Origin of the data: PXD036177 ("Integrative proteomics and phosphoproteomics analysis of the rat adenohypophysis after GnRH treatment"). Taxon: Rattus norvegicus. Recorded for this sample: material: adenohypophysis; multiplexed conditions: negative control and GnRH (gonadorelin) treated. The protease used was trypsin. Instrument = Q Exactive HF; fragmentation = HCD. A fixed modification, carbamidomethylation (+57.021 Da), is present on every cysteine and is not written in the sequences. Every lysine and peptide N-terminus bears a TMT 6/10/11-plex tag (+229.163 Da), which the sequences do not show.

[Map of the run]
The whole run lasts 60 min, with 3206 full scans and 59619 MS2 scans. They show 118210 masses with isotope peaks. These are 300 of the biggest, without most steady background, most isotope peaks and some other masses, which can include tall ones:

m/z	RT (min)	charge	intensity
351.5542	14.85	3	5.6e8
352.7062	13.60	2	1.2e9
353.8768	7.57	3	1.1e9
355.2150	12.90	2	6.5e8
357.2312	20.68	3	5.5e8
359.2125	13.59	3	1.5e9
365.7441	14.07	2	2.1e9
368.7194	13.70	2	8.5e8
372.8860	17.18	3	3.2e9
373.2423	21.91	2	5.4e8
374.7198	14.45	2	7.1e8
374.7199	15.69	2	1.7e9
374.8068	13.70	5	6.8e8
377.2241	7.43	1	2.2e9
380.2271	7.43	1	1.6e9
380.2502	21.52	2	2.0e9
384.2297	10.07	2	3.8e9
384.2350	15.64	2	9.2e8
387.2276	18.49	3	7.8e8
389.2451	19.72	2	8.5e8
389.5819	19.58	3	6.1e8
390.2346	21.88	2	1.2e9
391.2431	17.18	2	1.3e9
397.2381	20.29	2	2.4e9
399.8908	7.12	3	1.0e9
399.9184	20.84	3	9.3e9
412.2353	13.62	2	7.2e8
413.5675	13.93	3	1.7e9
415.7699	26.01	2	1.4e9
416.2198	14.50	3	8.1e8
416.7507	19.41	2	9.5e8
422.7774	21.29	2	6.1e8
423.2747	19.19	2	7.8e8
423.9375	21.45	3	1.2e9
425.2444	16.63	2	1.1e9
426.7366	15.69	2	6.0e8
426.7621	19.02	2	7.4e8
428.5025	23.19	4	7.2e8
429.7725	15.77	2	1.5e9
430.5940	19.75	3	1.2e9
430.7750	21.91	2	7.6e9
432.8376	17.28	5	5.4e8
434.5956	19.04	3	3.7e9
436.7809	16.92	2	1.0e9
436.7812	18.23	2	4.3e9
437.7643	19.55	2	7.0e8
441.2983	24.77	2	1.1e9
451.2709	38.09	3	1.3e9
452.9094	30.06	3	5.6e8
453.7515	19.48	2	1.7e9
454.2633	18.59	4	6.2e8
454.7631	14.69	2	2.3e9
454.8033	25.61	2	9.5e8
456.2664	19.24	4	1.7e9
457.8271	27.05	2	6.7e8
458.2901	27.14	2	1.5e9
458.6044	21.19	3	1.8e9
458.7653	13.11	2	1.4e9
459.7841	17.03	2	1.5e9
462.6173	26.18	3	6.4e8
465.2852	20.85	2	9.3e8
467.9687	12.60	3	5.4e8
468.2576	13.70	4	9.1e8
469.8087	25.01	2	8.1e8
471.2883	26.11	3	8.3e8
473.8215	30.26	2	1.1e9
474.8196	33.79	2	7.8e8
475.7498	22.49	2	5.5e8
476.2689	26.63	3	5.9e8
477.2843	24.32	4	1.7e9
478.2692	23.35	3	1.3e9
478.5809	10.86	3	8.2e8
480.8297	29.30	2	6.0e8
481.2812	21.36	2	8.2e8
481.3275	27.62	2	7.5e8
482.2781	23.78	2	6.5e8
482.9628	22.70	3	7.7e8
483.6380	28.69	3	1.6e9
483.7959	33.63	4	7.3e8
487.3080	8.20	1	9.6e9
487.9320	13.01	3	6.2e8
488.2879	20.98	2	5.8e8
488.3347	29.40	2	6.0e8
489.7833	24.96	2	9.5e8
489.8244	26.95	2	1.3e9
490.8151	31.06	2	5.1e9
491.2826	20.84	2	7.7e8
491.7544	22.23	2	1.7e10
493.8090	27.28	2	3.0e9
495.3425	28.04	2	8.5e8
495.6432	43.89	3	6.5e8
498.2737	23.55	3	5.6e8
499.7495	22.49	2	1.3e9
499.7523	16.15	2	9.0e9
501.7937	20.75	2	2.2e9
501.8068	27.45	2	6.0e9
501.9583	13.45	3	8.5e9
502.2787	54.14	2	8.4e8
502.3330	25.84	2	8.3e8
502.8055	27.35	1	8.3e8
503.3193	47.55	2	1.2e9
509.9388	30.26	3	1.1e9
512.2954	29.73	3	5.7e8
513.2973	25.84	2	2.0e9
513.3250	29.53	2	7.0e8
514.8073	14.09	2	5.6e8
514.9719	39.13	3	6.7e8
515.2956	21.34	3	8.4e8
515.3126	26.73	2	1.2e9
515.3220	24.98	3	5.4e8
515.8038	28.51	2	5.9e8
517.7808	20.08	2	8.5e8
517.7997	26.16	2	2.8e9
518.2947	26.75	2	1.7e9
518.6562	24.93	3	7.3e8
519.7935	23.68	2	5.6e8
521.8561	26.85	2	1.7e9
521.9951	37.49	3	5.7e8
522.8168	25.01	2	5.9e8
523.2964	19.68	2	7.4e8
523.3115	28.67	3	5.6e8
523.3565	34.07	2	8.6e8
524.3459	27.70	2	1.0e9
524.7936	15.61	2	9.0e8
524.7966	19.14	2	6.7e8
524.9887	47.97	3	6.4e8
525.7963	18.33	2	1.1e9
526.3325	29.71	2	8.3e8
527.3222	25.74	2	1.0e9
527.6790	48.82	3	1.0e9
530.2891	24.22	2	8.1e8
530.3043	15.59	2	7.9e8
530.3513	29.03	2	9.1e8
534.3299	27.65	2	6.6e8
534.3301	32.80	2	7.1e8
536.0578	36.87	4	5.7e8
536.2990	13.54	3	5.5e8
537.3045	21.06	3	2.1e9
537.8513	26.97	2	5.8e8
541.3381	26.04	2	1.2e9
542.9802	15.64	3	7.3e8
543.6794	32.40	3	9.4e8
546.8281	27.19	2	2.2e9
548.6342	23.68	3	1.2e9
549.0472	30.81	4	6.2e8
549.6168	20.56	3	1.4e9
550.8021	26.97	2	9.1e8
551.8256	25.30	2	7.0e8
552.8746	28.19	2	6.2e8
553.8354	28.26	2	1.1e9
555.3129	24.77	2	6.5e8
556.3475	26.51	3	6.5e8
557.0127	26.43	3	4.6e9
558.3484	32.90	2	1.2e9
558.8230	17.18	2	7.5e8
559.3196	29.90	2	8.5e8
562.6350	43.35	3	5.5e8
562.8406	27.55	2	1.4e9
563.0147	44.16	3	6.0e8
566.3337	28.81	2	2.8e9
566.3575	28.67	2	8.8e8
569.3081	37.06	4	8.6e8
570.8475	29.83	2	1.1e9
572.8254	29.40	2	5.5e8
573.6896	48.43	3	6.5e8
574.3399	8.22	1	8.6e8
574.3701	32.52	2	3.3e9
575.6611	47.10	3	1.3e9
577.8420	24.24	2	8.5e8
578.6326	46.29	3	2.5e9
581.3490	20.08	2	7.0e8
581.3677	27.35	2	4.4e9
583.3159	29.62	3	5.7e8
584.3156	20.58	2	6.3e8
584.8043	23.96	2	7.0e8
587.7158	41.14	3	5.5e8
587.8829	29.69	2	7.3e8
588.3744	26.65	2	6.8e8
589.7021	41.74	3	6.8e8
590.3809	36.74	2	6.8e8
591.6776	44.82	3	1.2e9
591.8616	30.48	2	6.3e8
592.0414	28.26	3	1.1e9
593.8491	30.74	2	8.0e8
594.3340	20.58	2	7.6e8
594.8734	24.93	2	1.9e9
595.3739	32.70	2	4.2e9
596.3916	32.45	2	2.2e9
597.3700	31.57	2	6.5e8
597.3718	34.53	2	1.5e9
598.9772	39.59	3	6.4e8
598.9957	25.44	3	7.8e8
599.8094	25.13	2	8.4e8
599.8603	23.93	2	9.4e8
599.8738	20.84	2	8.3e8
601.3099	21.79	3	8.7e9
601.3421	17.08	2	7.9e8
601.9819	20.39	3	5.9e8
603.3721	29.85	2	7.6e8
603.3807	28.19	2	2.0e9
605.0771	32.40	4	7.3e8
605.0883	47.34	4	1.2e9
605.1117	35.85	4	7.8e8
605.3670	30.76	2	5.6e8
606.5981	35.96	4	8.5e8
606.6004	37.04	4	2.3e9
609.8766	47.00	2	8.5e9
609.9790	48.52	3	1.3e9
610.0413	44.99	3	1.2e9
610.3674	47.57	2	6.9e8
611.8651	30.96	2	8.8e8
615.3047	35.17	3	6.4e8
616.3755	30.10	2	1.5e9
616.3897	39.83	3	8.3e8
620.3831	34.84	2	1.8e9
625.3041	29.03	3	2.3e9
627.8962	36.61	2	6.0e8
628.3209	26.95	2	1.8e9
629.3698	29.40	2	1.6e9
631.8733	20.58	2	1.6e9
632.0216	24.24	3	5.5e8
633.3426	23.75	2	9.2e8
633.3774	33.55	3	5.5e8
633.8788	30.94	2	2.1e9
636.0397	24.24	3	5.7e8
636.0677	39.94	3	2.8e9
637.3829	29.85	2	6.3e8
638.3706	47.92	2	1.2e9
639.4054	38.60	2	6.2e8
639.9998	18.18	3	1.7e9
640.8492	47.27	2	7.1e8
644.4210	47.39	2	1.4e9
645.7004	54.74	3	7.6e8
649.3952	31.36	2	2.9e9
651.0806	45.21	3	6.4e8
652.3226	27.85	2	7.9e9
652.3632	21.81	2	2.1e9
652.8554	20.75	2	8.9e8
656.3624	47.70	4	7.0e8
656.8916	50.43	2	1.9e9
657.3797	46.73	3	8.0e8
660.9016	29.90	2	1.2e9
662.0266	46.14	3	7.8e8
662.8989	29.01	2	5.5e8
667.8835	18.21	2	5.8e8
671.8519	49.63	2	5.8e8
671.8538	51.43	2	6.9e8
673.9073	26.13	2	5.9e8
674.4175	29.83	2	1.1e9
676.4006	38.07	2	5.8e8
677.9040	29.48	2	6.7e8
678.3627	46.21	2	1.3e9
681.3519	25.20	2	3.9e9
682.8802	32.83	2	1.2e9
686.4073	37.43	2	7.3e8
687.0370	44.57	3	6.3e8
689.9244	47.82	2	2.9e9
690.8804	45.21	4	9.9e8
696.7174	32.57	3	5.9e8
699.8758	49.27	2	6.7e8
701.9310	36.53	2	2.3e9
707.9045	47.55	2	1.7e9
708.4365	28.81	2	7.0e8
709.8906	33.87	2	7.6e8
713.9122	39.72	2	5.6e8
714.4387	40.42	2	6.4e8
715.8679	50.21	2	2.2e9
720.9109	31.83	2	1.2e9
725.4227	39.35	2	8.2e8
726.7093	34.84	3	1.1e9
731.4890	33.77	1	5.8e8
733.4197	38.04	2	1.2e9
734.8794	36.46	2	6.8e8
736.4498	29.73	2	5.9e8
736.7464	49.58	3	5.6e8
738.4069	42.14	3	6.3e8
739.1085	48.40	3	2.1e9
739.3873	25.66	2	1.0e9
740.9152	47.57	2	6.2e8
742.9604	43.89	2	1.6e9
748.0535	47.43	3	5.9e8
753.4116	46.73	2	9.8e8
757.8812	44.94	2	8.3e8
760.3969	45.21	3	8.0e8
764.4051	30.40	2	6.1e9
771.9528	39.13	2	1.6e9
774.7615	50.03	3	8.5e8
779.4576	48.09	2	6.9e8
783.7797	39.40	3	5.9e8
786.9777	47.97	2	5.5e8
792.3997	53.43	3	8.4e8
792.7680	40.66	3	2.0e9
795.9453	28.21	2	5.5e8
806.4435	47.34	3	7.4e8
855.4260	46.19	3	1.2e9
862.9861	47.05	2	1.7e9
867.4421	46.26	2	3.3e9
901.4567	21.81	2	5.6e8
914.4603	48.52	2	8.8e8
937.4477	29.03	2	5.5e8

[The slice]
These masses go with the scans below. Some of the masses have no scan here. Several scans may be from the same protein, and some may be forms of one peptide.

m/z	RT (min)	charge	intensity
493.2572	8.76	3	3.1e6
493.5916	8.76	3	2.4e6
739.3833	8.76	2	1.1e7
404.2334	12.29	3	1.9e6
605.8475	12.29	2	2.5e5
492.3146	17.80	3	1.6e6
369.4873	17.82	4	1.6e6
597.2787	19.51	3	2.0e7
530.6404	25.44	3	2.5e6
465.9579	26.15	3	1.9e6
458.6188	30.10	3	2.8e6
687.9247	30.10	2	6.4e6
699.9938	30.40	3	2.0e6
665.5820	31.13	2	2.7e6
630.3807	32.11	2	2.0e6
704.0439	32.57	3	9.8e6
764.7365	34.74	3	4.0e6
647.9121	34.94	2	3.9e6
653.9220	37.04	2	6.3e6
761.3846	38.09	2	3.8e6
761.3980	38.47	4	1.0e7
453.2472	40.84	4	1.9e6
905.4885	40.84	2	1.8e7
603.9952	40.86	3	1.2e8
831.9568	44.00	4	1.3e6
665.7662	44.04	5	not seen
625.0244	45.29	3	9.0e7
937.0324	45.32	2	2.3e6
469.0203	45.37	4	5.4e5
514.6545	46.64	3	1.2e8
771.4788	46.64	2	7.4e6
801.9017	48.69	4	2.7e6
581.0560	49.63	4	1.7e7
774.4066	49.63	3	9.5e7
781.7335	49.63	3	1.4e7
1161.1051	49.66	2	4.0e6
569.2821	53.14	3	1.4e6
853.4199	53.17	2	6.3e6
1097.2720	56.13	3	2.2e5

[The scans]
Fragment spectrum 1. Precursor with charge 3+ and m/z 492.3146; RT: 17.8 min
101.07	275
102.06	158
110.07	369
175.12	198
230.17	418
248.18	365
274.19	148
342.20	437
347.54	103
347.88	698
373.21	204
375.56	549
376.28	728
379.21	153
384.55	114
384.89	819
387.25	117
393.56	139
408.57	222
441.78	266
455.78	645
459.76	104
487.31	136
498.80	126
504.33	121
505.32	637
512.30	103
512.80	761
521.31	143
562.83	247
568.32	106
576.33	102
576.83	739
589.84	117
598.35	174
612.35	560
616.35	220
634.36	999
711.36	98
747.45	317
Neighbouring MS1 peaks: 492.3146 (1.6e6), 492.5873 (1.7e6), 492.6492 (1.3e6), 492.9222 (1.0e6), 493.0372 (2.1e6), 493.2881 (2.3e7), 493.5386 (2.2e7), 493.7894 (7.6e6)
Proposed sequence: IHHQIIQK, fairly high
From: RNA exonuclease 4 (Rexo4, F7ESM1)
Peak annotations: imm(Q) = 101.07 | imm(H) = 110.07 | cleaved tag = 230.17 | b4++ = 373.21 | y1 = 376.28 | y2-NH3 = 487.31 | y2 = 504.33

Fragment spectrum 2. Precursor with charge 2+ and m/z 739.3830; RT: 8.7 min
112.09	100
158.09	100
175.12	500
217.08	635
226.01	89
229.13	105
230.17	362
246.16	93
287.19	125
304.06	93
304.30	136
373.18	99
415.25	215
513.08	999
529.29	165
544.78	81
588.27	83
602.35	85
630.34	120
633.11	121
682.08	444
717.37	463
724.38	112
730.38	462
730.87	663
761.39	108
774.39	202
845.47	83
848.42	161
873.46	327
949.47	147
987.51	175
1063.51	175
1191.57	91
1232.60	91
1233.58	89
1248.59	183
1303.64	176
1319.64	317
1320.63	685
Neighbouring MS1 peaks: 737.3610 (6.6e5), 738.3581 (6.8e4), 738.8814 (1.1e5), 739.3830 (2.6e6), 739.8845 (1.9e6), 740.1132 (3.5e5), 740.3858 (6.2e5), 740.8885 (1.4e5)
Proposed sequence: GQNTSGVNTGSAR, high
From: Fibronectin type III domain containing 3a (Fndc3a, A0A8I6AXU9)
Peak annotations: imm(R-NH3) = 112.09 | y1-NH3 = 158.09 | y1 = 175.12 | y2-NH3 = 229.13 | cleaved tag = 230.17 | y2 = 246.16 | b1 = 287.19 | y4-NH3 = 373.18 | b2 = 415.25 | b3 = 529.29 | y6-NH3 = 588.27 | a4 = 602.35 | b4 = 630.34 | b5 = 717.37 | precursor-H2O++ = 730.38 | precursor-NH3++ = 730.87 | y8 = 761.39 | b6 = 774.39 | a7 = 845.47 | y9 = 848.42 | b7 = 873.46 | y10 = 949.47 | b8 = 987.51 | y11 = 1063.51 | y12 = 1191.57 | b11 = 1232.60 | b12 = 1303.64

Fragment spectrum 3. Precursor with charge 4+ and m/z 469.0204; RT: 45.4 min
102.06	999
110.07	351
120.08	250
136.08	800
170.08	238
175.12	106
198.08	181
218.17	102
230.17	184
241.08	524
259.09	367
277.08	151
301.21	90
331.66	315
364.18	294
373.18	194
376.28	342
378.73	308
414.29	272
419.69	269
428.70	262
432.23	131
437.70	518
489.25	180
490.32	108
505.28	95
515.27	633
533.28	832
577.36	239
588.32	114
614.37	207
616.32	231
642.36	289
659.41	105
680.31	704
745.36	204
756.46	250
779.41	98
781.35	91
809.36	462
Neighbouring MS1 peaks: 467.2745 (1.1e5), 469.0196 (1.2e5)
Proposed sequence: ALYYLQIHPQELR, high
From: DNA damage-binding protein 1 (Ddb1, Q9ESW0)
Peak annotations: imm(E) = 102.06 | imm(H) = 110.07 | imm(Y) = 136.08 | y1 = 175.12 | cleaved tag = 230.17 | b1 = 301.21 | b2 = 414.29 | b3 = 577.36 | y5 = 642.36 | y6 = 779.41

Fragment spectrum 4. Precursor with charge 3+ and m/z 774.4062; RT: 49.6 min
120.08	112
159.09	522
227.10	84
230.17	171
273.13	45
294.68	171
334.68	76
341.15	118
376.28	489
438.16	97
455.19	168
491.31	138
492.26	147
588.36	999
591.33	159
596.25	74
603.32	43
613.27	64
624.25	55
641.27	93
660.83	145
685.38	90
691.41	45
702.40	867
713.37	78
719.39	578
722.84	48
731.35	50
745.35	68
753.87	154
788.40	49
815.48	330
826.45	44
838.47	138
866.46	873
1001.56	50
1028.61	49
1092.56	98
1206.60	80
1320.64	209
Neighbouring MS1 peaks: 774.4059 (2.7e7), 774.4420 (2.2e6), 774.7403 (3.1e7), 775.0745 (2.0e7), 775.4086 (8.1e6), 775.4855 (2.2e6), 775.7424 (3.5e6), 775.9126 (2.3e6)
Proposed sequence: FDVQFPENNWINPDK, high
From: DnaJ homolog subfamily A member 2 (Dnaja2, O35824)
Peak annotations: imm(F) = 120.08 | imm(W) = 159.09 | internal PE = 227.10 | cleaved tag = 230.17 | y3++ = 294.68 | internal PEN = 341.15 | y1 = 376.28 | internal PENN = 455.19 | y2 = 491.31 | b2 = 492.26 | y3 = 588.36 | b3 = 591.33 | internal PENNW = 641.27 | y4-NH3 = 685.38 | y4 = 702.40 | b4 = 719.39 | y5 = 815.48 | a5 = 838.47 | b5 = 866.46 | y6 = 1001.56 | b7 = 1092.56 | b8 = 1206.60 | b9 = 1320.64

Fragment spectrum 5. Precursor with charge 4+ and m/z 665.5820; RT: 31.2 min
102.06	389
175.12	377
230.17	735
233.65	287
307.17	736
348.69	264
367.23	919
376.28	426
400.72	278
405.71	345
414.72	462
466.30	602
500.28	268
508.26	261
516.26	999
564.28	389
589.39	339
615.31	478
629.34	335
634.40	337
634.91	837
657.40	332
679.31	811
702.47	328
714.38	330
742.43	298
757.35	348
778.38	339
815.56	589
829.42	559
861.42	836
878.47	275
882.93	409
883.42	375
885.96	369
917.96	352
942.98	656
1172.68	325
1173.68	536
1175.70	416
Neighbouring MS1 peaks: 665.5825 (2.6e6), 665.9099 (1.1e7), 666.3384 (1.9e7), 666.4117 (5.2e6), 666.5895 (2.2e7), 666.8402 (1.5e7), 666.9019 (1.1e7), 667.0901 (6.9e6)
Proposed sequence: YDITTAPGPPDQCRPPQVTCR via the M+1 peak, low
From: Fibronectin type III domain containing 3a (Fndc3a, A0A8I6AXU9), if the peptide is right
Peak annotations: y1 = 175.12 | cleaved tag = 230.17 | b2 = 508.26 | y12++ = 757.35 | y15++ = 882.93

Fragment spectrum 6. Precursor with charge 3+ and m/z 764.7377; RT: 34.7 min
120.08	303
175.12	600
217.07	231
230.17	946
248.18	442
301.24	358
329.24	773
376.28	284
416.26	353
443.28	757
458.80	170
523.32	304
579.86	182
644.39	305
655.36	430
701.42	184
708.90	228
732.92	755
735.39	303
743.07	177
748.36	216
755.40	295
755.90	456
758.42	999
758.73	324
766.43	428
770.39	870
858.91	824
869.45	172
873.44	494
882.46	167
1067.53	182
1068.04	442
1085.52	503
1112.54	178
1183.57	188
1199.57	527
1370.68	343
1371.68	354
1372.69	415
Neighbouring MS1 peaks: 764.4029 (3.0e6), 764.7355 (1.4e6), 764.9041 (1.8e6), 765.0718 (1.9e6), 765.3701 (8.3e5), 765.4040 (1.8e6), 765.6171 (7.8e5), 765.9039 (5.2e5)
Proposed sequence: SKIEELEEQCGEINR, fairly high
From: Homer protein homolog 2 (Homer2, O88801)
Peak annotations: y1 = 175.12 | cleaved tag = 230.17 | b4++ = 458.80 | b5++ = 523.32 | b6++ = 579.86 | b7++ = 644.39 | b8++ = 708.90 | precursor-H2O+++ = 758.73
Probable second peptide in the scan: VNPDDVGGEALGR [z=2] - y4 = 416.26 | b2 = 443.28 | b4 = 655.36 | y8 = 758.42 | b5 = 770.39 | b6 = 869.45 | y9 = 873.44 | y11 = 1085.52 | b9 = 1112.54 | y12 = 1199.57

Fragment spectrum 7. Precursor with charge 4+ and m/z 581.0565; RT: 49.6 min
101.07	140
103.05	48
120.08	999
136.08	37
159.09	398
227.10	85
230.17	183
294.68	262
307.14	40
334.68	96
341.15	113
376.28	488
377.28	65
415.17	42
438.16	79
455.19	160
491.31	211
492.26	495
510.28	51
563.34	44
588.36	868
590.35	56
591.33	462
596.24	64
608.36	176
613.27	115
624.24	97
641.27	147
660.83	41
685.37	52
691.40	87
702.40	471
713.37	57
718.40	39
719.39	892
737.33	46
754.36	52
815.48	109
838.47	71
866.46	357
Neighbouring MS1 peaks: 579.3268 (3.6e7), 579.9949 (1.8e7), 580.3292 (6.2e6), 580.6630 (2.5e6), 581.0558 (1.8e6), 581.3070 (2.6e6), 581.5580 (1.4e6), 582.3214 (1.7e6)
Same neutral mass as scan 4, at another charge and at about the same time. The peaks in common include scan 4's b4, b5, y1, y2, y3, y3++, y4 and y5.
Proposed sequence: FDVQFPENNWINPDK, high
From: DnaJ homolog subfamily A member 2 (Dnaja2, O35824)
Peak annotations: imm(Q) = 101.07 | imm(F) = 120.08 | imm(W) = 159.09 | internal PE = 227.10 | cleaved tag = 230.17 | y3++ = 294.68 | internal PEN = 341.15 | y1 = 376.28 | internal NNW = 415.17 | internal PENN = 455.19 | y2 = 491.31 | b2 = 492.26 | a3 = 563.34 | y3 = 588.36 | b3 = 591.33 | internal PENNW = 641.27 | y4-NH3 = 685.37 | a4 = 691.40 | y4 = 702.40 | b4 = 719.39 | y5 = 815.48 | a5 = 838.47 | b5 = 866.46

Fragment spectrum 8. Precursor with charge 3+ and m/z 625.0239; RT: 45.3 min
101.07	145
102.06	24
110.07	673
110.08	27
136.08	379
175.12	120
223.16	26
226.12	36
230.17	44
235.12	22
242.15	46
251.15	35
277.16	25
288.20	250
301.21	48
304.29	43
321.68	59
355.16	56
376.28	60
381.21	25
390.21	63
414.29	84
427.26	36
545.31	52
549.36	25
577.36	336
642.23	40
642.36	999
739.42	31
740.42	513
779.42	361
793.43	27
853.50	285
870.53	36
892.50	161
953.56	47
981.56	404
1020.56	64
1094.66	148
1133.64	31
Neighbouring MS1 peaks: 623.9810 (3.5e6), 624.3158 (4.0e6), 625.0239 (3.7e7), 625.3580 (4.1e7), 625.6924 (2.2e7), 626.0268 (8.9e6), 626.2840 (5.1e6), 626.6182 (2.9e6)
The same neutral mass as scan 3, in a different charge state and at about the same time. The peaks in common include scan 3's b1, b2, b3, y1, y5 and y6.
Proposed sequence: ALYYLQIHPQELR, high
From: DNA damage-binding protein 1 (Ddb1, Q9ESW0)
Peak annotations: imm(Q) = 101.07 | imm(E) = 102.06 | imm(H) = 110.07 | imm(Y) = 136.08 | y1 = 175.12 | internal IH-CO = 223.16 | internal PQ = 226.12 | cleaved tag = 230.17 | internal HP = 235.12 | internal LQ = 242.15 | internal IH = 251.15 | internal LY = 277.16 | y2 = 288.20 | b1 = 301.21 | y5++ = 321.68 | internal PQE = 355.16 | y6-H2O++ = 381.21 | y6++ = 390.21 | b2 = 414.29 | y4 = 545.31 | a3 = 549.36 | b3 = 577.36 | y5 = 642.36 | b4 = 740.42 | y6 = 779.42 | b11++ = 793.43 | b5 = 853.50 | y7 = 892.50 | a6 = 953.56 | b6 = 981.56 | y8 = 1020.56 | b7 = 1094.66 | y9 = 1133.64

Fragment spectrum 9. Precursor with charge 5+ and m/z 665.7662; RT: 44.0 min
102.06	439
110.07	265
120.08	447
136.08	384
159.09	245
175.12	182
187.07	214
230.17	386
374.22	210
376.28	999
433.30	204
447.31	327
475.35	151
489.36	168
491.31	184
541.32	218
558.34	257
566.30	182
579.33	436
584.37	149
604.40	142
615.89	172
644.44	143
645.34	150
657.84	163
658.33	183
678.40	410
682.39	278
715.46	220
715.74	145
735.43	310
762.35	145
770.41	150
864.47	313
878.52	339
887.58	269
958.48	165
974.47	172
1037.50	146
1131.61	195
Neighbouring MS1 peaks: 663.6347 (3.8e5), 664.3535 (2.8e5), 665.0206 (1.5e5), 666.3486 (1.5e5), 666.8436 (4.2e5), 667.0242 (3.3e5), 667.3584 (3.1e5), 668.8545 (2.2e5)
Proposed sequence: SVYVGEETSVTLNDLKPATDYHAK, fairly high
From: Fibronectin type III domain containing 3a (Fndc3a, A0A8I6AXU9)
Peak annotations: imm(E) = 102.06 | imm(H) = 110.07 | imm(Y) = 136.08 | internal GE = 187.07 | cleaved tag = 230.17 | y4++ = 374.22 | y1 = 376.28 | y2 = 447.31 | y8++ = 566.30 | b3 = 579.33 | y3 = 584.37 | b4 = 678.40 | y14+++ = 682.39 | b5 = 735.43 | b6 = 864.47 | y8 = 1131.61

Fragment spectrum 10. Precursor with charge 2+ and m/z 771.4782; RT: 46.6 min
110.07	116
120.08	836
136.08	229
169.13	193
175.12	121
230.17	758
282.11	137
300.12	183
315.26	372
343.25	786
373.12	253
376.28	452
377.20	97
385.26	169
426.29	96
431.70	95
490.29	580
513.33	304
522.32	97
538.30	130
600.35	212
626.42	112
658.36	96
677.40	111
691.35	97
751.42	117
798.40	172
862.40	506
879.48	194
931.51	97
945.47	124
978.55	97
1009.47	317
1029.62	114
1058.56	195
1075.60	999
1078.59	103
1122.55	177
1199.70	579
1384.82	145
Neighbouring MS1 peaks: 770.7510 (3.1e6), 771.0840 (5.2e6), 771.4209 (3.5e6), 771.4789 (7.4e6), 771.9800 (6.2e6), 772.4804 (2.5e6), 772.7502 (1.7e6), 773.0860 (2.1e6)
Proposed sequence: LPSFELLHK, high
From: DNA damage-binding protein 1 (Ddb1, Q9ESW0)
Peak annotations: imm(H) = 110.07 | imm(F) = 120.08 | cleaved tag = 230.17 | a1 = 315.26 | b1 = 343.25 | y1 = 376.28 | y2 = 513.33 | y8++ = 600.35 | y3 = 626.42 | b7 = 1029.62 | y8 = 1199.70
Probable second peptide in the scan: M[Oxidation]IPCDFLIPVQTQHPIR [z=3] - y1 = 175.12 | y3 = 385.26 | b2 = 490.29 | y4 = 522.32 | y6 = 751.42 | b5 = 862.40 | y7 = 879.48 | y8 = 978.55 | b6 = 1009.47 | y9 = 1075.60 | b7 = 1122.55

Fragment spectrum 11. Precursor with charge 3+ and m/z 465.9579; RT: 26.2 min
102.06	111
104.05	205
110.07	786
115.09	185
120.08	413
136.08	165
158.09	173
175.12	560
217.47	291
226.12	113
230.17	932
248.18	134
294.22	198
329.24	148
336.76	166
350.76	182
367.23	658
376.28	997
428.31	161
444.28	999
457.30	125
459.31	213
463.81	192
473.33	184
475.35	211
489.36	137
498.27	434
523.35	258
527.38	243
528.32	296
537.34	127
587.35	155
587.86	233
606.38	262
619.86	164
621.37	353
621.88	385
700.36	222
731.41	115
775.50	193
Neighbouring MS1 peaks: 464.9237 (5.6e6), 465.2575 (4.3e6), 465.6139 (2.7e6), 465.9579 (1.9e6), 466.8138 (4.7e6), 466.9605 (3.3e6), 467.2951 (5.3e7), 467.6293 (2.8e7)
Proposed sequence: VVVPCHVK, high
From: Nicolin 1, tubulin polyglutamylase complex subunit (Nicn1, A0A0G2JW73)
Peak annotations: imm(H) = 110.07 | cleaved tag = 230.17 | b1 = 329.24 | y1 = 376.28 | b2 = 428.31 | y2 = 475.35 | b3 = 527.38

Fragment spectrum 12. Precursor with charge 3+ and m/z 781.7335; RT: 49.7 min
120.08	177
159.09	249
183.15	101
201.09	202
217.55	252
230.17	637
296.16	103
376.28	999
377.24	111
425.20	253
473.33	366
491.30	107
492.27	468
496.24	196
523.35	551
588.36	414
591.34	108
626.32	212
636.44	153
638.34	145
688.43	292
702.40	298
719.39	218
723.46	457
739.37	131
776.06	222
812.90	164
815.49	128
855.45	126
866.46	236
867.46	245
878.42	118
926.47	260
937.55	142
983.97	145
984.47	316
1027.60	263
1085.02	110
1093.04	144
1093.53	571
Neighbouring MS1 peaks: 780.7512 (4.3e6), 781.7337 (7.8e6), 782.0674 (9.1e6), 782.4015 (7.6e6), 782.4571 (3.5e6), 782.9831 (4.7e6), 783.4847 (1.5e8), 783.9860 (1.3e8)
Compared with scan 7, this peptide measures about 21.98 Da heavier. The peaks in common include that scan's b3, b4, b5, y1, y2, y3, y4 and y5.
Proposed sequence: FDVQFPENNWINPDK + a sodium ion in place of a proton (+21.982 Da) (site open), fairly high
From: DnaJ homolog subfamily A member 2 (Dnaja2, O35824)
Peak annotations: imm(F) = 120.08 | imm(W) = 159.09 | cleaved tag = 230.17 | y1 = 376.28 | b1 = 377.24 | y2 = 491.30 | b2 = 492.27 | y3 = 588.36 | b3 = 591.34 | y4 = 702.40 | b4 = 719.39 | y10++ = 739.37 | precursor-NH3+++ = 776.06 | y11++ = 812.90 | y5 = 815.49 | b5 = 866.46 | b5 13C = 867.46 | y13++ = 926.47 | y14++ = 983.97 | y14++ 13C = 984.47

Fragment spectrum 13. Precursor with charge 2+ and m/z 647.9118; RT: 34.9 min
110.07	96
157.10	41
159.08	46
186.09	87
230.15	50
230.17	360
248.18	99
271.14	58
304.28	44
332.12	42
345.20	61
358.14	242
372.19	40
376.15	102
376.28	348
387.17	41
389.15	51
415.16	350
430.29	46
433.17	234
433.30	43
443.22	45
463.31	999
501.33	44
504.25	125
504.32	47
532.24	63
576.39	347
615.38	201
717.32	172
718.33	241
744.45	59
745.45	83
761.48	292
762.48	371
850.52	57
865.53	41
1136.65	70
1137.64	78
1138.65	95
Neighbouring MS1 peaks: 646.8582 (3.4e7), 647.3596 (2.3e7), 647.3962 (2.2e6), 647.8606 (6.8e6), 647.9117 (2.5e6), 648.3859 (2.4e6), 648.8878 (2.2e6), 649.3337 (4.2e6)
Proposed sequence: TVAYVVGK, low
From: DNA helicase B (Helb, D4AAN8), if the peptide is right
Peak annotations: cleaved tag = 230.17 | y1 = 376.28 | b2 = 430.29 | y2 = 433.30 | b3 = 501.33 | b5-H2O = 745.45 | y6 = 865.53

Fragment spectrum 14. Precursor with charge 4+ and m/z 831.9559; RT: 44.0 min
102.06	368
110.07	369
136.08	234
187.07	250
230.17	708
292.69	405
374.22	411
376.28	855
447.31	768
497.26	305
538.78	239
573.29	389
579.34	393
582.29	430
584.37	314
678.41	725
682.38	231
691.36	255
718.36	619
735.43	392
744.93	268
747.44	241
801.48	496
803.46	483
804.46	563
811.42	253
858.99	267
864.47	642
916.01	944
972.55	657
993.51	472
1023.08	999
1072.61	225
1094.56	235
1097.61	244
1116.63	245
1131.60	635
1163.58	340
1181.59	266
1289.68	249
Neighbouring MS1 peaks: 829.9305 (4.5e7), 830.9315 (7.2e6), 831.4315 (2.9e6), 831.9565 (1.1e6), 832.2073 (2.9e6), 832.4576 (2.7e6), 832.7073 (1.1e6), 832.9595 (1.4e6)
The same neutral mass as scan 9, in a different charge state and at about the same time. Recurring here: scan 9's b5, b6, y1, y2, y3, y4++, y8 and y14+++.
Proposed sequence: SVYVGEETSVTLNDLKPATDYHAK, high
From: Fibronectin type III domain containing 3a (Fndc3a, A0A8I6AXU9)
Peak annotations: imm(E) = 102.06 | imm(H) = 110.07 | imm(Y) = 136.08 | internal GE = 187.07 | cleaved tag = 230.17 | y3++ = 292.69 | y4++ = 374.22 | y1 = 376.28 | y2 = 447.31 | b3 = 579.34 | y3 = 584.37 | b4 = 678.41 | y14+++ = 682.38 | b5 = 735.43 | y9++ = 744.93 | y4 = 747.44 | y10++ = 801.48 | y11++ = 858.99 | b6 = 864.47 | y12++ = 916.01 | y13++ = 972.55 | b7 = 993.51 | y14++ = 1023.08 | y15++ = 1072.61 | b8 = 1094.56 | b16++ = 1097.61 | y8 = 1131.60 | b9-H2O = 1163.58 | b9 = 1181.59 | b20++ = 1289.68

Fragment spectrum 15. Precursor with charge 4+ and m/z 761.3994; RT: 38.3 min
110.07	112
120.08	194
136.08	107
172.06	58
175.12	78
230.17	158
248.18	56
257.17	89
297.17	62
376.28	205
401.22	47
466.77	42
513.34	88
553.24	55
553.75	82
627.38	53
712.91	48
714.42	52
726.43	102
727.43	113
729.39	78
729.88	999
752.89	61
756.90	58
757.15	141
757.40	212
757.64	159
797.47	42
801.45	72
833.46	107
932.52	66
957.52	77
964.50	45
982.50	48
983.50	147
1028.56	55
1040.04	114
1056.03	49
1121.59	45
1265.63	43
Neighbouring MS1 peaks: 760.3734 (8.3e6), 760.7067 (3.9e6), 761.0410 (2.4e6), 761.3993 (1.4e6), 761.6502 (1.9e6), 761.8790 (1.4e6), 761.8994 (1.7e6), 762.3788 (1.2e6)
Proposed sequence: SLSTTNVFACSDRPTVIYSSNHK, fairly high
From: DNA damage-binding protein 1 (Ddb1, Q9ESW0)
Peak annotations: imm(H) = 110.07 | imm(F) = 120.08 | imm(Y) = 136.08 | cleaved tag = 230.17 | y2++ = 257.17 | y1 = 376.28 | y5++ = 401.22 | y2 = 513.34 | y3 = 627.38 | y4 = 714.42 | precursor-H2O++++ = 756.90 | precursor-NH3++++ = 757.15 | precursor-NH3++++ 13C = 757.40 | precursor-NH3++++ 13C2 = 757.64 | y5 = 801.45 | b6 = 833.46 | b7 = 932.52 | y6 = 964.50 | y15++ = 982.50 | b16++ = 983.50 | b17++ = 1040.04 | y16++ = 1056.03 | b18++ = 1121.59 | b21++ = 1265.63

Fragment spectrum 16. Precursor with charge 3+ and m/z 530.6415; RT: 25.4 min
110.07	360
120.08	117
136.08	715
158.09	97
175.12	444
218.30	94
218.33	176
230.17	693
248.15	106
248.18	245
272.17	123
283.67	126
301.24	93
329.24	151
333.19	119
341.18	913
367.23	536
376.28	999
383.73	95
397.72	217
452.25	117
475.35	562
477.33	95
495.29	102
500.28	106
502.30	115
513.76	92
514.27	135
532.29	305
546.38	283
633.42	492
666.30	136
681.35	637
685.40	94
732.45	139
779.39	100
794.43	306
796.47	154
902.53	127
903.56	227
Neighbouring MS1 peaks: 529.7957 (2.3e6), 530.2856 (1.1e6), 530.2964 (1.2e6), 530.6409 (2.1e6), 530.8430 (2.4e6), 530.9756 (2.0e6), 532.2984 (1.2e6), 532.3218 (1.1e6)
Proposed sequence: HQADLYSAVK, high
From: DNA helicase B (Helb, D4AAN8)
Peak annotations: imm(H) = 110.07 | imm(Y) = 136.08 | cleaved tag = 230.17 | b2++ = 248.15 | b3++ = 283.67 | b4++ = 341.18 | b1 = 367.23 | y1 = 376.28 | b5++ = 397.72 | y2 = 475.35 | b2 = 495.29 | b7-H2O++ = 513.76 | y3 = 546.38 | y4 = 633.42 | b4 = 681.35 | b5 = 794.43 | y5 = 796.47

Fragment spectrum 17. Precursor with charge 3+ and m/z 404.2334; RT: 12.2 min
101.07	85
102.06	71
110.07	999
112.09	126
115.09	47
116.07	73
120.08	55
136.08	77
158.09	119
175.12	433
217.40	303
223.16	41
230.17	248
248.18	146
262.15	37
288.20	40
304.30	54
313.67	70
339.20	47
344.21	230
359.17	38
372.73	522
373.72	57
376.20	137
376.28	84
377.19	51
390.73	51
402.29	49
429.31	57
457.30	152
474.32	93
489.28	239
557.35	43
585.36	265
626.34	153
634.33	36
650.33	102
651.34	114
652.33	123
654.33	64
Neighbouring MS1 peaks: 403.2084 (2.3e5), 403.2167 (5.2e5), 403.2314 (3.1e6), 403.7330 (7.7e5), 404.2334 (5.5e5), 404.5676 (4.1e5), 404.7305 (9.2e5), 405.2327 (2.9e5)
Proposed sequence: NIQHLNSR, high
From: Dystonin (Dst, A0A8I6B4H4)
Peak annotations: imm(Q) = 101.07 | imm(H) = 110.07 | imm(R-NH3) = 112.09 | y1-NH3 = 158.09 | y1 = 175.12 | cleaved tag = 230.17 | y2 = 262.15 | y5++ = 313.67 | b1 = 344.21 | y3-NH3 = 359.17 | y3 = 376.20 | a2 = 429.31 | b2 = 457.30 | y4 = 489.28 | b3 = 585.36 | y5 = 626.34

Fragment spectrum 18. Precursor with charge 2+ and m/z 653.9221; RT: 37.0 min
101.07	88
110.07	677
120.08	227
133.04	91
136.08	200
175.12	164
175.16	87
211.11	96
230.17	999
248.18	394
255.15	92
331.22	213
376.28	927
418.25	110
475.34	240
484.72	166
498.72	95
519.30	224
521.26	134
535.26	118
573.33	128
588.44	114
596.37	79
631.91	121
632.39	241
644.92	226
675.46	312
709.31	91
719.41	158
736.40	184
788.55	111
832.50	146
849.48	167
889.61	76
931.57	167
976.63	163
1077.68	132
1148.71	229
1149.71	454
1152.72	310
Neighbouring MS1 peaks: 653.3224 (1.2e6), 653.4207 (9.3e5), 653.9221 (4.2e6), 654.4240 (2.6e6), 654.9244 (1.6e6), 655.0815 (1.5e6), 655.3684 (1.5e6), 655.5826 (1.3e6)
Proposed sequence: TSTISLVK, high
From: RNA exonuclease 4 (Rexo4, F7ESM1)
Peak annotations: cleaved tag = 230.17 | b1 = 331.22 | y1 = 376.28 | b2 = 418.25 | y2 = 475.34 | b3 = 519.30 | y3 = 588.44 | b4 = 632.39 | precursor-H2O++ = 644.92 | y4 = 675.46 | b5 = 719.41 | y5 = 788.55 | b6 = 832.50 | y6 = 889.61 | b7 = 931.57 | y7 = 976.63

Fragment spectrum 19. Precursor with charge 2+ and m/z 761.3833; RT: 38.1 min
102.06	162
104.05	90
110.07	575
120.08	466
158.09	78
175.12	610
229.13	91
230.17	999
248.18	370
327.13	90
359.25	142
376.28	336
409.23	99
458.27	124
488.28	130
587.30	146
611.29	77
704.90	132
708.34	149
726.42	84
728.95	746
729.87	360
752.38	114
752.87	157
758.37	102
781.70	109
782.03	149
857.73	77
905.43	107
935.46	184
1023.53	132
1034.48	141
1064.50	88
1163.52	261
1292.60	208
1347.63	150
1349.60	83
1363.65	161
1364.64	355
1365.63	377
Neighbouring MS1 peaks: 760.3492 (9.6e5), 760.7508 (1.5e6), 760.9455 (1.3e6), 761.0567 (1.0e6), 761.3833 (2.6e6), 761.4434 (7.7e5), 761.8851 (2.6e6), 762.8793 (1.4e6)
Proposed sequence: PMEGNFEEIAR, high
From: DNA damage-binding protein 1 (Ddb1, Q9ESW0)
Peak annotations: imm(E) = 102.06 | imm(M) = 104.05 | imm(F) = 120.08 | y1-NH3 = 158.09 | y1 = 175.12 | y2-NH3 = 229.13 | cleaved tag = 230.17 | y3 = 359.25 | b2 = 458.27 | y4 = 488.28 | b3 = 587.30 | precursor-H2O++ = 752.38 | precursor-NH3++ = 752.87 | b5 = 758.37 | b6 = 905.43 | y8 = 935.46 | b7 = 1034.48 | y9 = 1064.50 | b8 = 1163.52 | b10 = 1347.63

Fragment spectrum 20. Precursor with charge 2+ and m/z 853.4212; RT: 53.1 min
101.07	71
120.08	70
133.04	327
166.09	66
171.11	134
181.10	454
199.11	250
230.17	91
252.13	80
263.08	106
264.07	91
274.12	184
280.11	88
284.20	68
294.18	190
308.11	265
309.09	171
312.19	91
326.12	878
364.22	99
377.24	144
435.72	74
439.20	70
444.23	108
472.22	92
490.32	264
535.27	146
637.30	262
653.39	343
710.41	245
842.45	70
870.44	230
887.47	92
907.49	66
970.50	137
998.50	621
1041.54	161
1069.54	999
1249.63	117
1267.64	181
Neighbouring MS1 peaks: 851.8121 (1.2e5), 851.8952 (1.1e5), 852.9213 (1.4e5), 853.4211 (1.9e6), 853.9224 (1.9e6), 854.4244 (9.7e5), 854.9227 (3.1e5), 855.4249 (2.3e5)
Proposed sequence: FLYGCQAPTICF, high
From: DNA damage-binding protein 1 (Ddb1, Q9ESW0)
Peak annotations: imm(Q) = 101.07 | imm(F) = 120.08 | imm(C(cam)) = 133.04 | y1 = 166.09 | internal PT-CO = 171.11 | internal PT-H2O = 181.10 | internal PT = 199.11 | cleaved tag = 230.17 | internal IC = 274.12 | internal PTI-H2O = 294.18 | y2-H2O = 308.11 | internal PTI = 312.19 | y2 = 326.12 | b1 = 377.24 | y3 = 439.20 | internal PTIC = 472.22 | b2 = 490.32 | y5 = 637.30 | b3 = 653.39 | b4 = 710.41 | a5 = 842.45 | b5 = 870.44 | a6 = 970.50 | b6 = 998.50 | a7 = 1041.54 | b7 = 1069.54 | b9-H2O = 1249.63 | b9 = 1267.64

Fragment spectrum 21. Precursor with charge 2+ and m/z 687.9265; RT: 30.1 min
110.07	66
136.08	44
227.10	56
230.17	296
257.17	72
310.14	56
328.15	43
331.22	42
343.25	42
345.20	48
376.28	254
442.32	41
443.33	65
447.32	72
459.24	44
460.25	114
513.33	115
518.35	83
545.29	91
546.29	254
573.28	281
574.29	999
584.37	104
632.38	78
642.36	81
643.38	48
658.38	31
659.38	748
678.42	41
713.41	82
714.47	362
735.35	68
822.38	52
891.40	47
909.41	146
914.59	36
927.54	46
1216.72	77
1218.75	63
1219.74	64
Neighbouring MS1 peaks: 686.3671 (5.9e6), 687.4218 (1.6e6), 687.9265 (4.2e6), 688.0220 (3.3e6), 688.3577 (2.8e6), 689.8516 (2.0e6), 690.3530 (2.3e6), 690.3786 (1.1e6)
Proposed sequence: TESIPVAAK via the M+1 peak, high
From: Mitochondrial peptide methionine sulfoxide reductase (Msra, Q923M1)
Peak annotations: cleaved tag = 230.17 | b1 = 331.22 | y1 = 376.28 | y2 = 447.32 | b2 = 460.25 | y3 = 518.35 | b4-H2O = 642.36 | precursor-H2O++ = 678.42 | y5 = 714.47 | y7 = 914.59 | b7 = 927.54

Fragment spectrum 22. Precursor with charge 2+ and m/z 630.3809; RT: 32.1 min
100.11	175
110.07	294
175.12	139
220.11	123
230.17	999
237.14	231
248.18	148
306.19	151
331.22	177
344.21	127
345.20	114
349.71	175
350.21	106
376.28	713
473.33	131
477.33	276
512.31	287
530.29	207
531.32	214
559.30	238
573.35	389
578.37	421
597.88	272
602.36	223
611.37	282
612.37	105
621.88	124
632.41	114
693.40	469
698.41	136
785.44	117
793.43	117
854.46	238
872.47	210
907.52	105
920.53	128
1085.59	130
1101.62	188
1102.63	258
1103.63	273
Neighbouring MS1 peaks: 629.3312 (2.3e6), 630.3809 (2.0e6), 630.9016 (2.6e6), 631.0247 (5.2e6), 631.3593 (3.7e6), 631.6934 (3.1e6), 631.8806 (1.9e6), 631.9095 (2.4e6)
Proposed sequence: no peptide assigned

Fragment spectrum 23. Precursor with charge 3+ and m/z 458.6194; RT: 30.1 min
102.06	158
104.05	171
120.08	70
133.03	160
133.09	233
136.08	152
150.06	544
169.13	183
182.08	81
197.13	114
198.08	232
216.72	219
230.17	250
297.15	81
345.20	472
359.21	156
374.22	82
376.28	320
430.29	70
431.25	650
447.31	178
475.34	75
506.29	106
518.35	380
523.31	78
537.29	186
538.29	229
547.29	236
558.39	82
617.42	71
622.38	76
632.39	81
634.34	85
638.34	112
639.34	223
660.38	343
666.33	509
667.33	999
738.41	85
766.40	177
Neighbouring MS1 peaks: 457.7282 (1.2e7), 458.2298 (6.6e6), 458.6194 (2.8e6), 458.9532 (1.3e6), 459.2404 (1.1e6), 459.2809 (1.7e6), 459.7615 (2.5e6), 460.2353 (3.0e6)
Proposed sequence: TESIPVAAK, high
From: Mitochondrial peptide methionine sulfoxide reductase (Msra, Q923M1)
Peak annotations: imm(E) = 102.06 | cleaved tag = 230.17 | y1 = 376.28 | y2-NH3 = 430.29 | y2 = 447.31 | y3 = 518.35 | b3 = 547.29 | y4 = 617.42 | b4 = 660.38

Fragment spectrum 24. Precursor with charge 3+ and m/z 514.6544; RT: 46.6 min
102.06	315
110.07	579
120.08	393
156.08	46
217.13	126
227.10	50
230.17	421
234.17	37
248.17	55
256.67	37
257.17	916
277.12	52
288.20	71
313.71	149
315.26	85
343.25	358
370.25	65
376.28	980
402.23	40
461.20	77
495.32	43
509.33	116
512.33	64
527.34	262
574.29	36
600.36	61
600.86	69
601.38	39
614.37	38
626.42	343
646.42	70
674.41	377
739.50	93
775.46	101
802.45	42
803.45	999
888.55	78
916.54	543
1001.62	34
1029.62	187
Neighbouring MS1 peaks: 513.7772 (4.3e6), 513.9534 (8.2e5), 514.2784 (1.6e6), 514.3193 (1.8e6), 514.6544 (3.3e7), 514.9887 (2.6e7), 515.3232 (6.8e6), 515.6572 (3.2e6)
The same neutral mass as scan 10, in a different charge state and at about the same time. Recurring here: that scan's b1, b7, y1, y3 and y8++.
Proposed sequence: LPSFELLHK, high
From: DNA damage-binding protein 1 (Ddb1, Q9ESW0)
Peak annotations: imm(E) = 102.06 | imm(H) = 110.07 | imm(F) = 120.08 | cleaved tag = 230.17 | y2++ = 257.17 | internal FE = 277.12 | y3++ = 313.71 | a1 = 315.26 | b1 = 343.25 | y4++ = 370.25 | y1 = 376.28 | internal PSFE = 461.20 | y2-H2O = 495.32 | b3-H2O = 509.33 | b3 = 527.34 | internal PSFEL = 574.29 | y8++ = 600.36 | y8++ 13C = 600.86 | y3 = 626.42 | a4 = 646.42 | b4 = 674.41 | y4 = 739.50 | a5 = 775.46 | b5 = 803.45 | b6 = 916.54 | a7 = 1001.62 | b7 = 1029.62

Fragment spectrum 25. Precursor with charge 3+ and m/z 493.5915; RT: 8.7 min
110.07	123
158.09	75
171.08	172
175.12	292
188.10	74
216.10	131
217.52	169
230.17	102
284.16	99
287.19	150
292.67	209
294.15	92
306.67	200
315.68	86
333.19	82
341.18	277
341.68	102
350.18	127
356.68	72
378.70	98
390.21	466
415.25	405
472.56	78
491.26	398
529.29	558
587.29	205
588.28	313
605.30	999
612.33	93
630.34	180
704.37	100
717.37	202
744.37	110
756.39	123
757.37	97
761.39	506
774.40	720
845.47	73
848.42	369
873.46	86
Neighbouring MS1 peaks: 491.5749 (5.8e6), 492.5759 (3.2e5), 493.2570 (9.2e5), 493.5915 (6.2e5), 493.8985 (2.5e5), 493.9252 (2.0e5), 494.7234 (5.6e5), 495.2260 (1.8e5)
Proposed sequence: GQNTSGVNTGSAR via the M+1 peak, high
From: Fibronectin type III domain containing 3a (Fndc3a, A0A8I6AXU9)
Peak annotations: y1-NH3 = 158.09 | y1 = 175.12 | internal NT-CO = 188.10 | internal NT = 216.10 | cleaved tag = 230.17 | b1 = 287.19 | y6-H2O++ = 294.15 | y3 = 333.19 | y4 = 390.21 | b2 = 415.25 | y5 = 491.26 | b3 = 529.29 | y6-H2O = 587.29 | y6-NH3 = 588.28 | y6 = 605.30 | b4-H2O = 612.33 | b4 = 630.34 | y7 = 704.37 | b5 = 717.37 | y8-NH3 = 744.37 | b6-H2O = 756.39 | b6-NH3 = 757.37 | y8 = 761.39 | b6 = 774.40 | a7 = 845.47 | y9 = 848.42 | b7 = 873.46

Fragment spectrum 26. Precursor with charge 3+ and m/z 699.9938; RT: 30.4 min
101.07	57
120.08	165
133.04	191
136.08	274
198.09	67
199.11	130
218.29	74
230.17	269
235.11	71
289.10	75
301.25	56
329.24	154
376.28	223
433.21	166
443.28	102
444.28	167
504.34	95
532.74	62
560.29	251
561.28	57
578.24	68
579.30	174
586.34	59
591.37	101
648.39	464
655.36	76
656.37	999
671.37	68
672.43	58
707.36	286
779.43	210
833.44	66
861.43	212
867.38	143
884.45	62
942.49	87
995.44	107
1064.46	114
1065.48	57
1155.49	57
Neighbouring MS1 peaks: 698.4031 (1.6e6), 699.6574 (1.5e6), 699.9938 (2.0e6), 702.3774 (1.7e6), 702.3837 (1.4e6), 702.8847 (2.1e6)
Proposed sequence: GSGEFCQCYMGSQK via the M+1 peak, high
From: Fibronectin type III domain containing 3a (Fndc3a, A0A8I6AXU9)
Peak annotations: imm(Q) = 101.07 | imm(F) = 120.08 | imm(C(cam)) = 133.04 | imm(Y) = 136.08 | cleaved tag = 230.17 | y1 = 376.28 | y2 = 504.34 | b4 = 560.29 | y3 = 591.37 | y4 = 648.39 | b5 = 707.36 | y5 = 779.43 | b6 = 867.38 | y6 = 942.49 | b7 = 995.44

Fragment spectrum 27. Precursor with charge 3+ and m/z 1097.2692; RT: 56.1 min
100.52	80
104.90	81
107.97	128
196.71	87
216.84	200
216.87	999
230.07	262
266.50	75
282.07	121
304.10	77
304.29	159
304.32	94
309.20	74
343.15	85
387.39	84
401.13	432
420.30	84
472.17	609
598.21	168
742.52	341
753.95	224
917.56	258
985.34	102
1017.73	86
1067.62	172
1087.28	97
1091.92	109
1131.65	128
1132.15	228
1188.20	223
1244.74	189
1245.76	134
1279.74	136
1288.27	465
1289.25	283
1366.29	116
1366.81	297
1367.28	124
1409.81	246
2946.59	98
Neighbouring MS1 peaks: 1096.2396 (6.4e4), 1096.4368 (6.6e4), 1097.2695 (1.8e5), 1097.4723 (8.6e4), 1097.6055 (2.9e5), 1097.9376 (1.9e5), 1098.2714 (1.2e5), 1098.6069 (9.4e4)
Proposed sequence: none found

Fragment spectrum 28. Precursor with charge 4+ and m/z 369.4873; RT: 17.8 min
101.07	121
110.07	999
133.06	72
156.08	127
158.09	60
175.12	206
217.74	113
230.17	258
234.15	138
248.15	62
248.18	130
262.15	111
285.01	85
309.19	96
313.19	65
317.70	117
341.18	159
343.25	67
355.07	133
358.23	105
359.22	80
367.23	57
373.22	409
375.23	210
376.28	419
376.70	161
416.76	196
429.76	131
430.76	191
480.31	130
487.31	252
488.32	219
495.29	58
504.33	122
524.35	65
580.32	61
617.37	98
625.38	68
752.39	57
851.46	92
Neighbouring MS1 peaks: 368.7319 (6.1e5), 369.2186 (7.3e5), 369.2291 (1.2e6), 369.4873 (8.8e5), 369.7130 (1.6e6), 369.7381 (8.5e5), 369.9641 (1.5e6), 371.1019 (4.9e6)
Same neutral mass as scan 1, in a different charge state and at about the same time. The peaks in common include that scan's b4++, y1 and y2.
Proposed sequence: IHHQIIQK, high
From: RNA exonuclease 4 (Rexo4, F7ESM1)
Peak annotations: imm(Q) = 101.07 | imm(H) = 110.07 | cleaved tag = 230.17 | b3++ = 309.19 | b1 = 343.25 | b7+++ = 367.23 | b4++ = 373.22 | y1 = 376.28 | b5++ = 429.76 | b2 = 480.31 | y2-NH3 = 487.31 | y2 = 504.33 | b3 = 617.37
Probable second peptide in the scan: QHADAVHLISR [z=4] - y1 = 175.12 | y2 = 262.15 | y3 = 375.23 | y4 = 488.32 | b2 = 495.29 | y5 = 625.38 | b5 = 752.39 | b6 = 851.46

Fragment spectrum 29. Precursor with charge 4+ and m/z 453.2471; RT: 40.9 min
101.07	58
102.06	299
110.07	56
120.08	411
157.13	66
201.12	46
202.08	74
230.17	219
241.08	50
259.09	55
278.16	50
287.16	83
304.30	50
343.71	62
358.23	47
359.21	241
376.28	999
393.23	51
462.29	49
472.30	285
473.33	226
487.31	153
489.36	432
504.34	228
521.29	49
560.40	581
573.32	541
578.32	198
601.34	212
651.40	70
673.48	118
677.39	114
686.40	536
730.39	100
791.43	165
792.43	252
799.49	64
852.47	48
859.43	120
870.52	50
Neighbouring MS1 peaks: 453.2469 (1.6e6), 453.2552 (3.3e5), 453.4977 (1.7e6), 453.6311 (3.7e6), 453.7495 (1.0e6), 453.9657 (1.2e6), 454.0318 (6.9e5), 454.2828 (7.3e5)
Proposed sequence: ELEEEVSNFQK, high
From: Septin-11 (Septin11, B3GNI6)
Peak annotations: imm(Q) = 101.07 | imm(E) = 102.06 | imm(F) = 120.08 | cleaved tag = 230.17 | b1 = 359.21 | y1 = 376.28 | b2 = 472.30 | y2-NH3 = 487.31 | y2 = 504.34 | b3 = 601.34 | y3 = 651.40 | b4 = 730.39 | y5 = 852.47 | b5 = 859.43
Probable second peptide in the scan: QSQLLALK [z=3] - y2 = 489.36 | y3 = 560.40 | b3 = 573.32 | y4 = 673.48 | b4 = 686.40 | b5 = 799.49 | b6 = 870.52

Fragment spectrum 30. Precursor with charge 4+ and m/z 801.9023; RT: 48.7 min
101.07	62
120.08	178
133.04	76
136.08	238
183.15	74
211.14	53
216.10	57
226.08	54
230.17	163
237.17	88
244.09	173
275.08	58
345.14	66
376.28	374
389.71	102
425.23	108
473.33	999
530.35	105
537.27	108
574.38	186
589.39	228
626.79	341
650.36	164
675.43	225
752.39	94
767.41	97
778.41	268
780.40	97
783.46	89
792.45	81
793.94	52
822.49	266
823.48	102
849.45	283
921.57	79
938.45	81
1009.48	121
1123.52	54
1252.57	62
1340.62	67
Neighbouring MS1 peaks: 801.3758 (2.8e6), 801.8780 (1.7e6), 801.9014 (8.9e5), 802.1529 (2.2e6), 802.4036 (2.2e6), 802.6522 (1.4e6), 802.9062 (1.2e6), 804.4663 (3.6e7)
Proposed sequence: FCIQACNEAGEGPLSQEYVFTTPK, high
From: Fibronectin type III domain containing 3a (Fndc3a, A0A8I6AXU9)
Peak annotations: imm(Q) = 101.07 | imm(F) = 120.08 | imm(C(cam)) = 133.04 | imm(Y) = 136.08 | internal PL-CO = 183.15 | internal PL = 211.14 | internal SQ = 216.10 | internal NE-H2O = 226.08 | cleaved tag = 230.17 | y2++ = 237.17 | internal NE = 244.09 | internal CN = 275.08 | internal SQE = 345.14 | y1 = 376.28 | y2 = 473.33 | b2 = 537.27 | y3 = 574.38 | b3 = 650.36 | y4 = 675.43 | b4 = 778.41 | y5 = 822.49 | b5 = 849.45 | y6 = 921.57 | b6 = 1009.48 | b7 = 1123.52 | b8 = 1252.57

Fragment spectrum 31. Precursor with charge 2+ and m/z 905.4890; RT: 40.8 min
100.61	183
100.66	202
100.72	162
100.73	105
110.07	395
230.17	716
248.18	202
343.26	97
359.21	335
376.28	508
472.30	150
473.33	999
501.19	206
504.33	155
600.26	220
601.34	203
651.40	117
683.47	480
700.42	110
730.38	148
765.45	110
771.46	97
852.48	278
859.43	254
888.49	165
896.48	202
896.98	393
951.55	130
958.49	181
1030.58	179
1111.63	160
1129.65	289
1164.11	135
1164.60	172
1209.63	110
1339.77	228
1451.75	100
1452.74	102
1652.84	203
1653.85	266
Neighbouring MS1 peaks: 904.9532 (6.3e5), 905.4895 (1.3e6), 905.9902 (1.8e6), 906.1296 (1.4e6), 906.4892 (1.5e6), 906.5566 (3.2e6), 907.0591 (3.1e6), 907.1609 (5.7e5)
The same neutral mass as scan 29, at another charge and at about the same time. Recurring here: scan 29's b2, b3, b4, b5, y1, y2, y3 and y5.
Proposed sequence: ELEEEVSNFQK, high
From: Septin-11 (Septin11, B3GNI6)
Peak annotations: cleaved tag = 230.17 | b1 = 359.21 | y1 = 376.28 | b2 = 472.30 | y2 = 504.33 | b3 = 601.34 | y3 = 651.40 | b4 = 730.38 | y4 = 765.45 | y5 = 852.48 | b5 = 859.43 | precursor-H2O++ = 896.48 | precursor-NH3++ = 896.98 | y6 = 951.55 | b6 = 958.49 | y8 = 1209.63 | y10 = 1451.75

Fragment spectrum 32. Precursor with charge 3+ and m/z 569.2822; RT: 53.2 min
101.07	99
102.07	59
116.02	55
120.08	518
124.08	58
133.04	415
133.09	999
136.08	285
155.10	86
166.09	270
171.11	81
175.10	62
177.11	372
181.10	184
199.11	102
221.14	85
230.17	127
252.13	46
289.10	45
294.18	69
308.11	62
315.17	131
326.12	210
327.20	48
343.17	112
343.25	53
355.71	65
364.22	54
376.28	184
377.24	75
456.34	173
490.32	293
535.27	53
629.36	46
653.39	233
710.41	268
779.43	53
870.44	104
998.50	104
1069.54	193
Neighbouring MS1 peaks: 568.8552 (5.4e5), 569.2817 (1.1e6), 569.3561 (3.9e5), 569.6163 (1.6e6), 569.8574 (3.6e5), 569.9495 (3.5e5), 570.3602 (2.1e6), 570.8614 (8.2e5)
The same neutral mass as scan 20, in a different charge state and at about the same time. The peaks in common include scan 20's b2, b3, b4, b5, b6, b7, y1 and y2.
Proposed sequence: FLYGCQAPTICF, high
From: DNA damage-binding protein 1 (Ddb1, Q9ESW0)
Peak annotations: imm(Q) = 101.07 | imm(F) = 120.08 | imm(C(cam)) = 133.04 | imm(Y) = 136.08 | y1 = 166.09 | cleaved tag = 230.17 | y2-H2O = 308.11 | y2 = 326.12 | b1 = 377.24 | b2 = 490.32 | b3 = 653.39 | b4 = 710.41 | b5 = 870.44 | b6 = 998.50 | b7 = 1069.54

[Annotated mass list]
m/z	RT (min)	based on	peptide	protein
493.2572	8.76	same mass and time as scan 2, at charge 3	GQNTSGVNTGSAR	Fndc3a
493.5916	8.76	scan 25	GQNTSGVNTGSAR via the M+1 peak	Fndc3a
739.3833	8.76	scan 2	GQNTSGVNTGSAR	Fndc3a
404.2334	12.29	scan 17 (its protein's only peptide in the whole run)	NIQHLNSR	Dst (rests on one peptide)
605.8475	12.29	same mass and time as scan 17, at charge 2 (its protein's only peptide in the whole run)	NIQHLNSR	Dst (rests on one peptide)
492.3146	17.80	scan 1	IHHQIIQK	Rexo4
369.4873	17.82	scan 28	IHHQIIQK	Rexo4
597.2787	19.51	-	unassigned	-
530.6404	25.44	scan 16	HQADLYSAVK	Helb
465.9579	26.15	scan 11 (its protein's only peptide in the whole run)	VVVPCHVK	Nicn1 (rests on one peptide)
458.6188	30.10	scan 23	TESIPVAAK	Msra
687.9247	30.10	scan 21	TESIPVAAK via the M+1 peak	Msra
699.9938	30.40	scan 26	GSGEFCQCYMGSQK via the M+1 peak	Fndc3a
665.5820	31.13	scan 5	YDITTAPGPPDQCRPPQVTCR via the M+1 peak (uncertain)	Fndc3a, if the peptide is right
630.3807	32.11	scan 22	unassigned	-
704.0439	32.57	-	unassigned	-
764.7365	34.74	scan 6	SKIEELEEQCGEINR	Homer2
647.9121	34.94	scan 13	TVAYVVGK (uncertain)	Helb, if the peptide is right
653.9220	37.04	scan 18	TSTISLVK	Rexo4
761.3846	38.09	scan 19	PMEGNFEEIAR	Ddb1
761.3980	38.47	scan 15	SLSTTNVFACSDRPTVIYSSNHK	Ddb1
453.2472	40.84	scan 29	ELEEEVSNFQK	Septin11
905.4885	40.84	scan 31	ELEEEVSNFQK	Septin11
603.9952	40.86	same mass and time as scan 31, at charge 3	ELEEEVSNFQK	Septin11
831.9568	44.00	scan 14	SVYVGEETSVTLNDLKPATDYHAK	Fndc3a
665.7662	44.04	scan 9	SVYVGEETSVTLNDLKPATDYHAK	Fndc3a
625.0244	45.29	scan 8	ALYYLQIHPQELR	Ddb1
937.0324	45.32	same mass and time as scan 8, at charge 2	ALYYLQIHPQELR	Ddb1
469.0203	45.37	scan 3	ALYYLQIHPQELR	Ddb1
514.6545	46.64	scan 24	LPSFELLHK	Ddb1
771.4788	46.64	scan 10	LPSFELLHK	Ddb1
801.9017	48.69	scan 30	FCIQACNEAGEGPLSQEYVFTTPK	Fndc3a
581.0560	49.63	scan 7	FDVQFPENNWINPDK	Dnaja2
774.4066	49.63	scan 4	FDVQFPENNWINPDK	Dnaja2
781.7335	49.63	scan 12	FDVQFPENNWINPDK, carrying a sodium ion in place of a proton (+21.982 Da) at an undetermined site	Dnaja2
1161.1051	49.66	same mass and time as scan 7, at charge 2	FDVQFPENNWINPDK	Dnaja2
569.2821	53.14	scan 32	FLYGCQAPTICF	Ddb1
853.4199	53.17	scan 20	FLYGCQAPTICF	Ddb1
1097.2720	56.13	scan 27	unassigned	-

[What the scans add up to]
- Scans 1, 18 and 28: 2 peptides of RNA exonuclease 4 (Rexo4, F7ESM1). These scans cover residues 107-114 and 233-240 of its 429 residues.
- Scans 2, 9, 14, 25, 26 and 30: 4 peptides of Fibronectin type III domain containing 3a (Fndc3a, A0A8I6AXU9). These scans cover residues 244-256, 343-366, 433-446 and 1041-1064 of its 1218 residues. Scan 5 may belong here too.
- Scans 3, 8, 10, 15, 19, 20, 24 and 32: 5 peptides of DNA damage-binding protein 1 (Ddb1, Q9ESW0). These scans cover residues 169-180, 515-527, 571-579, 643-665 and 937-947 of its 1140 residues.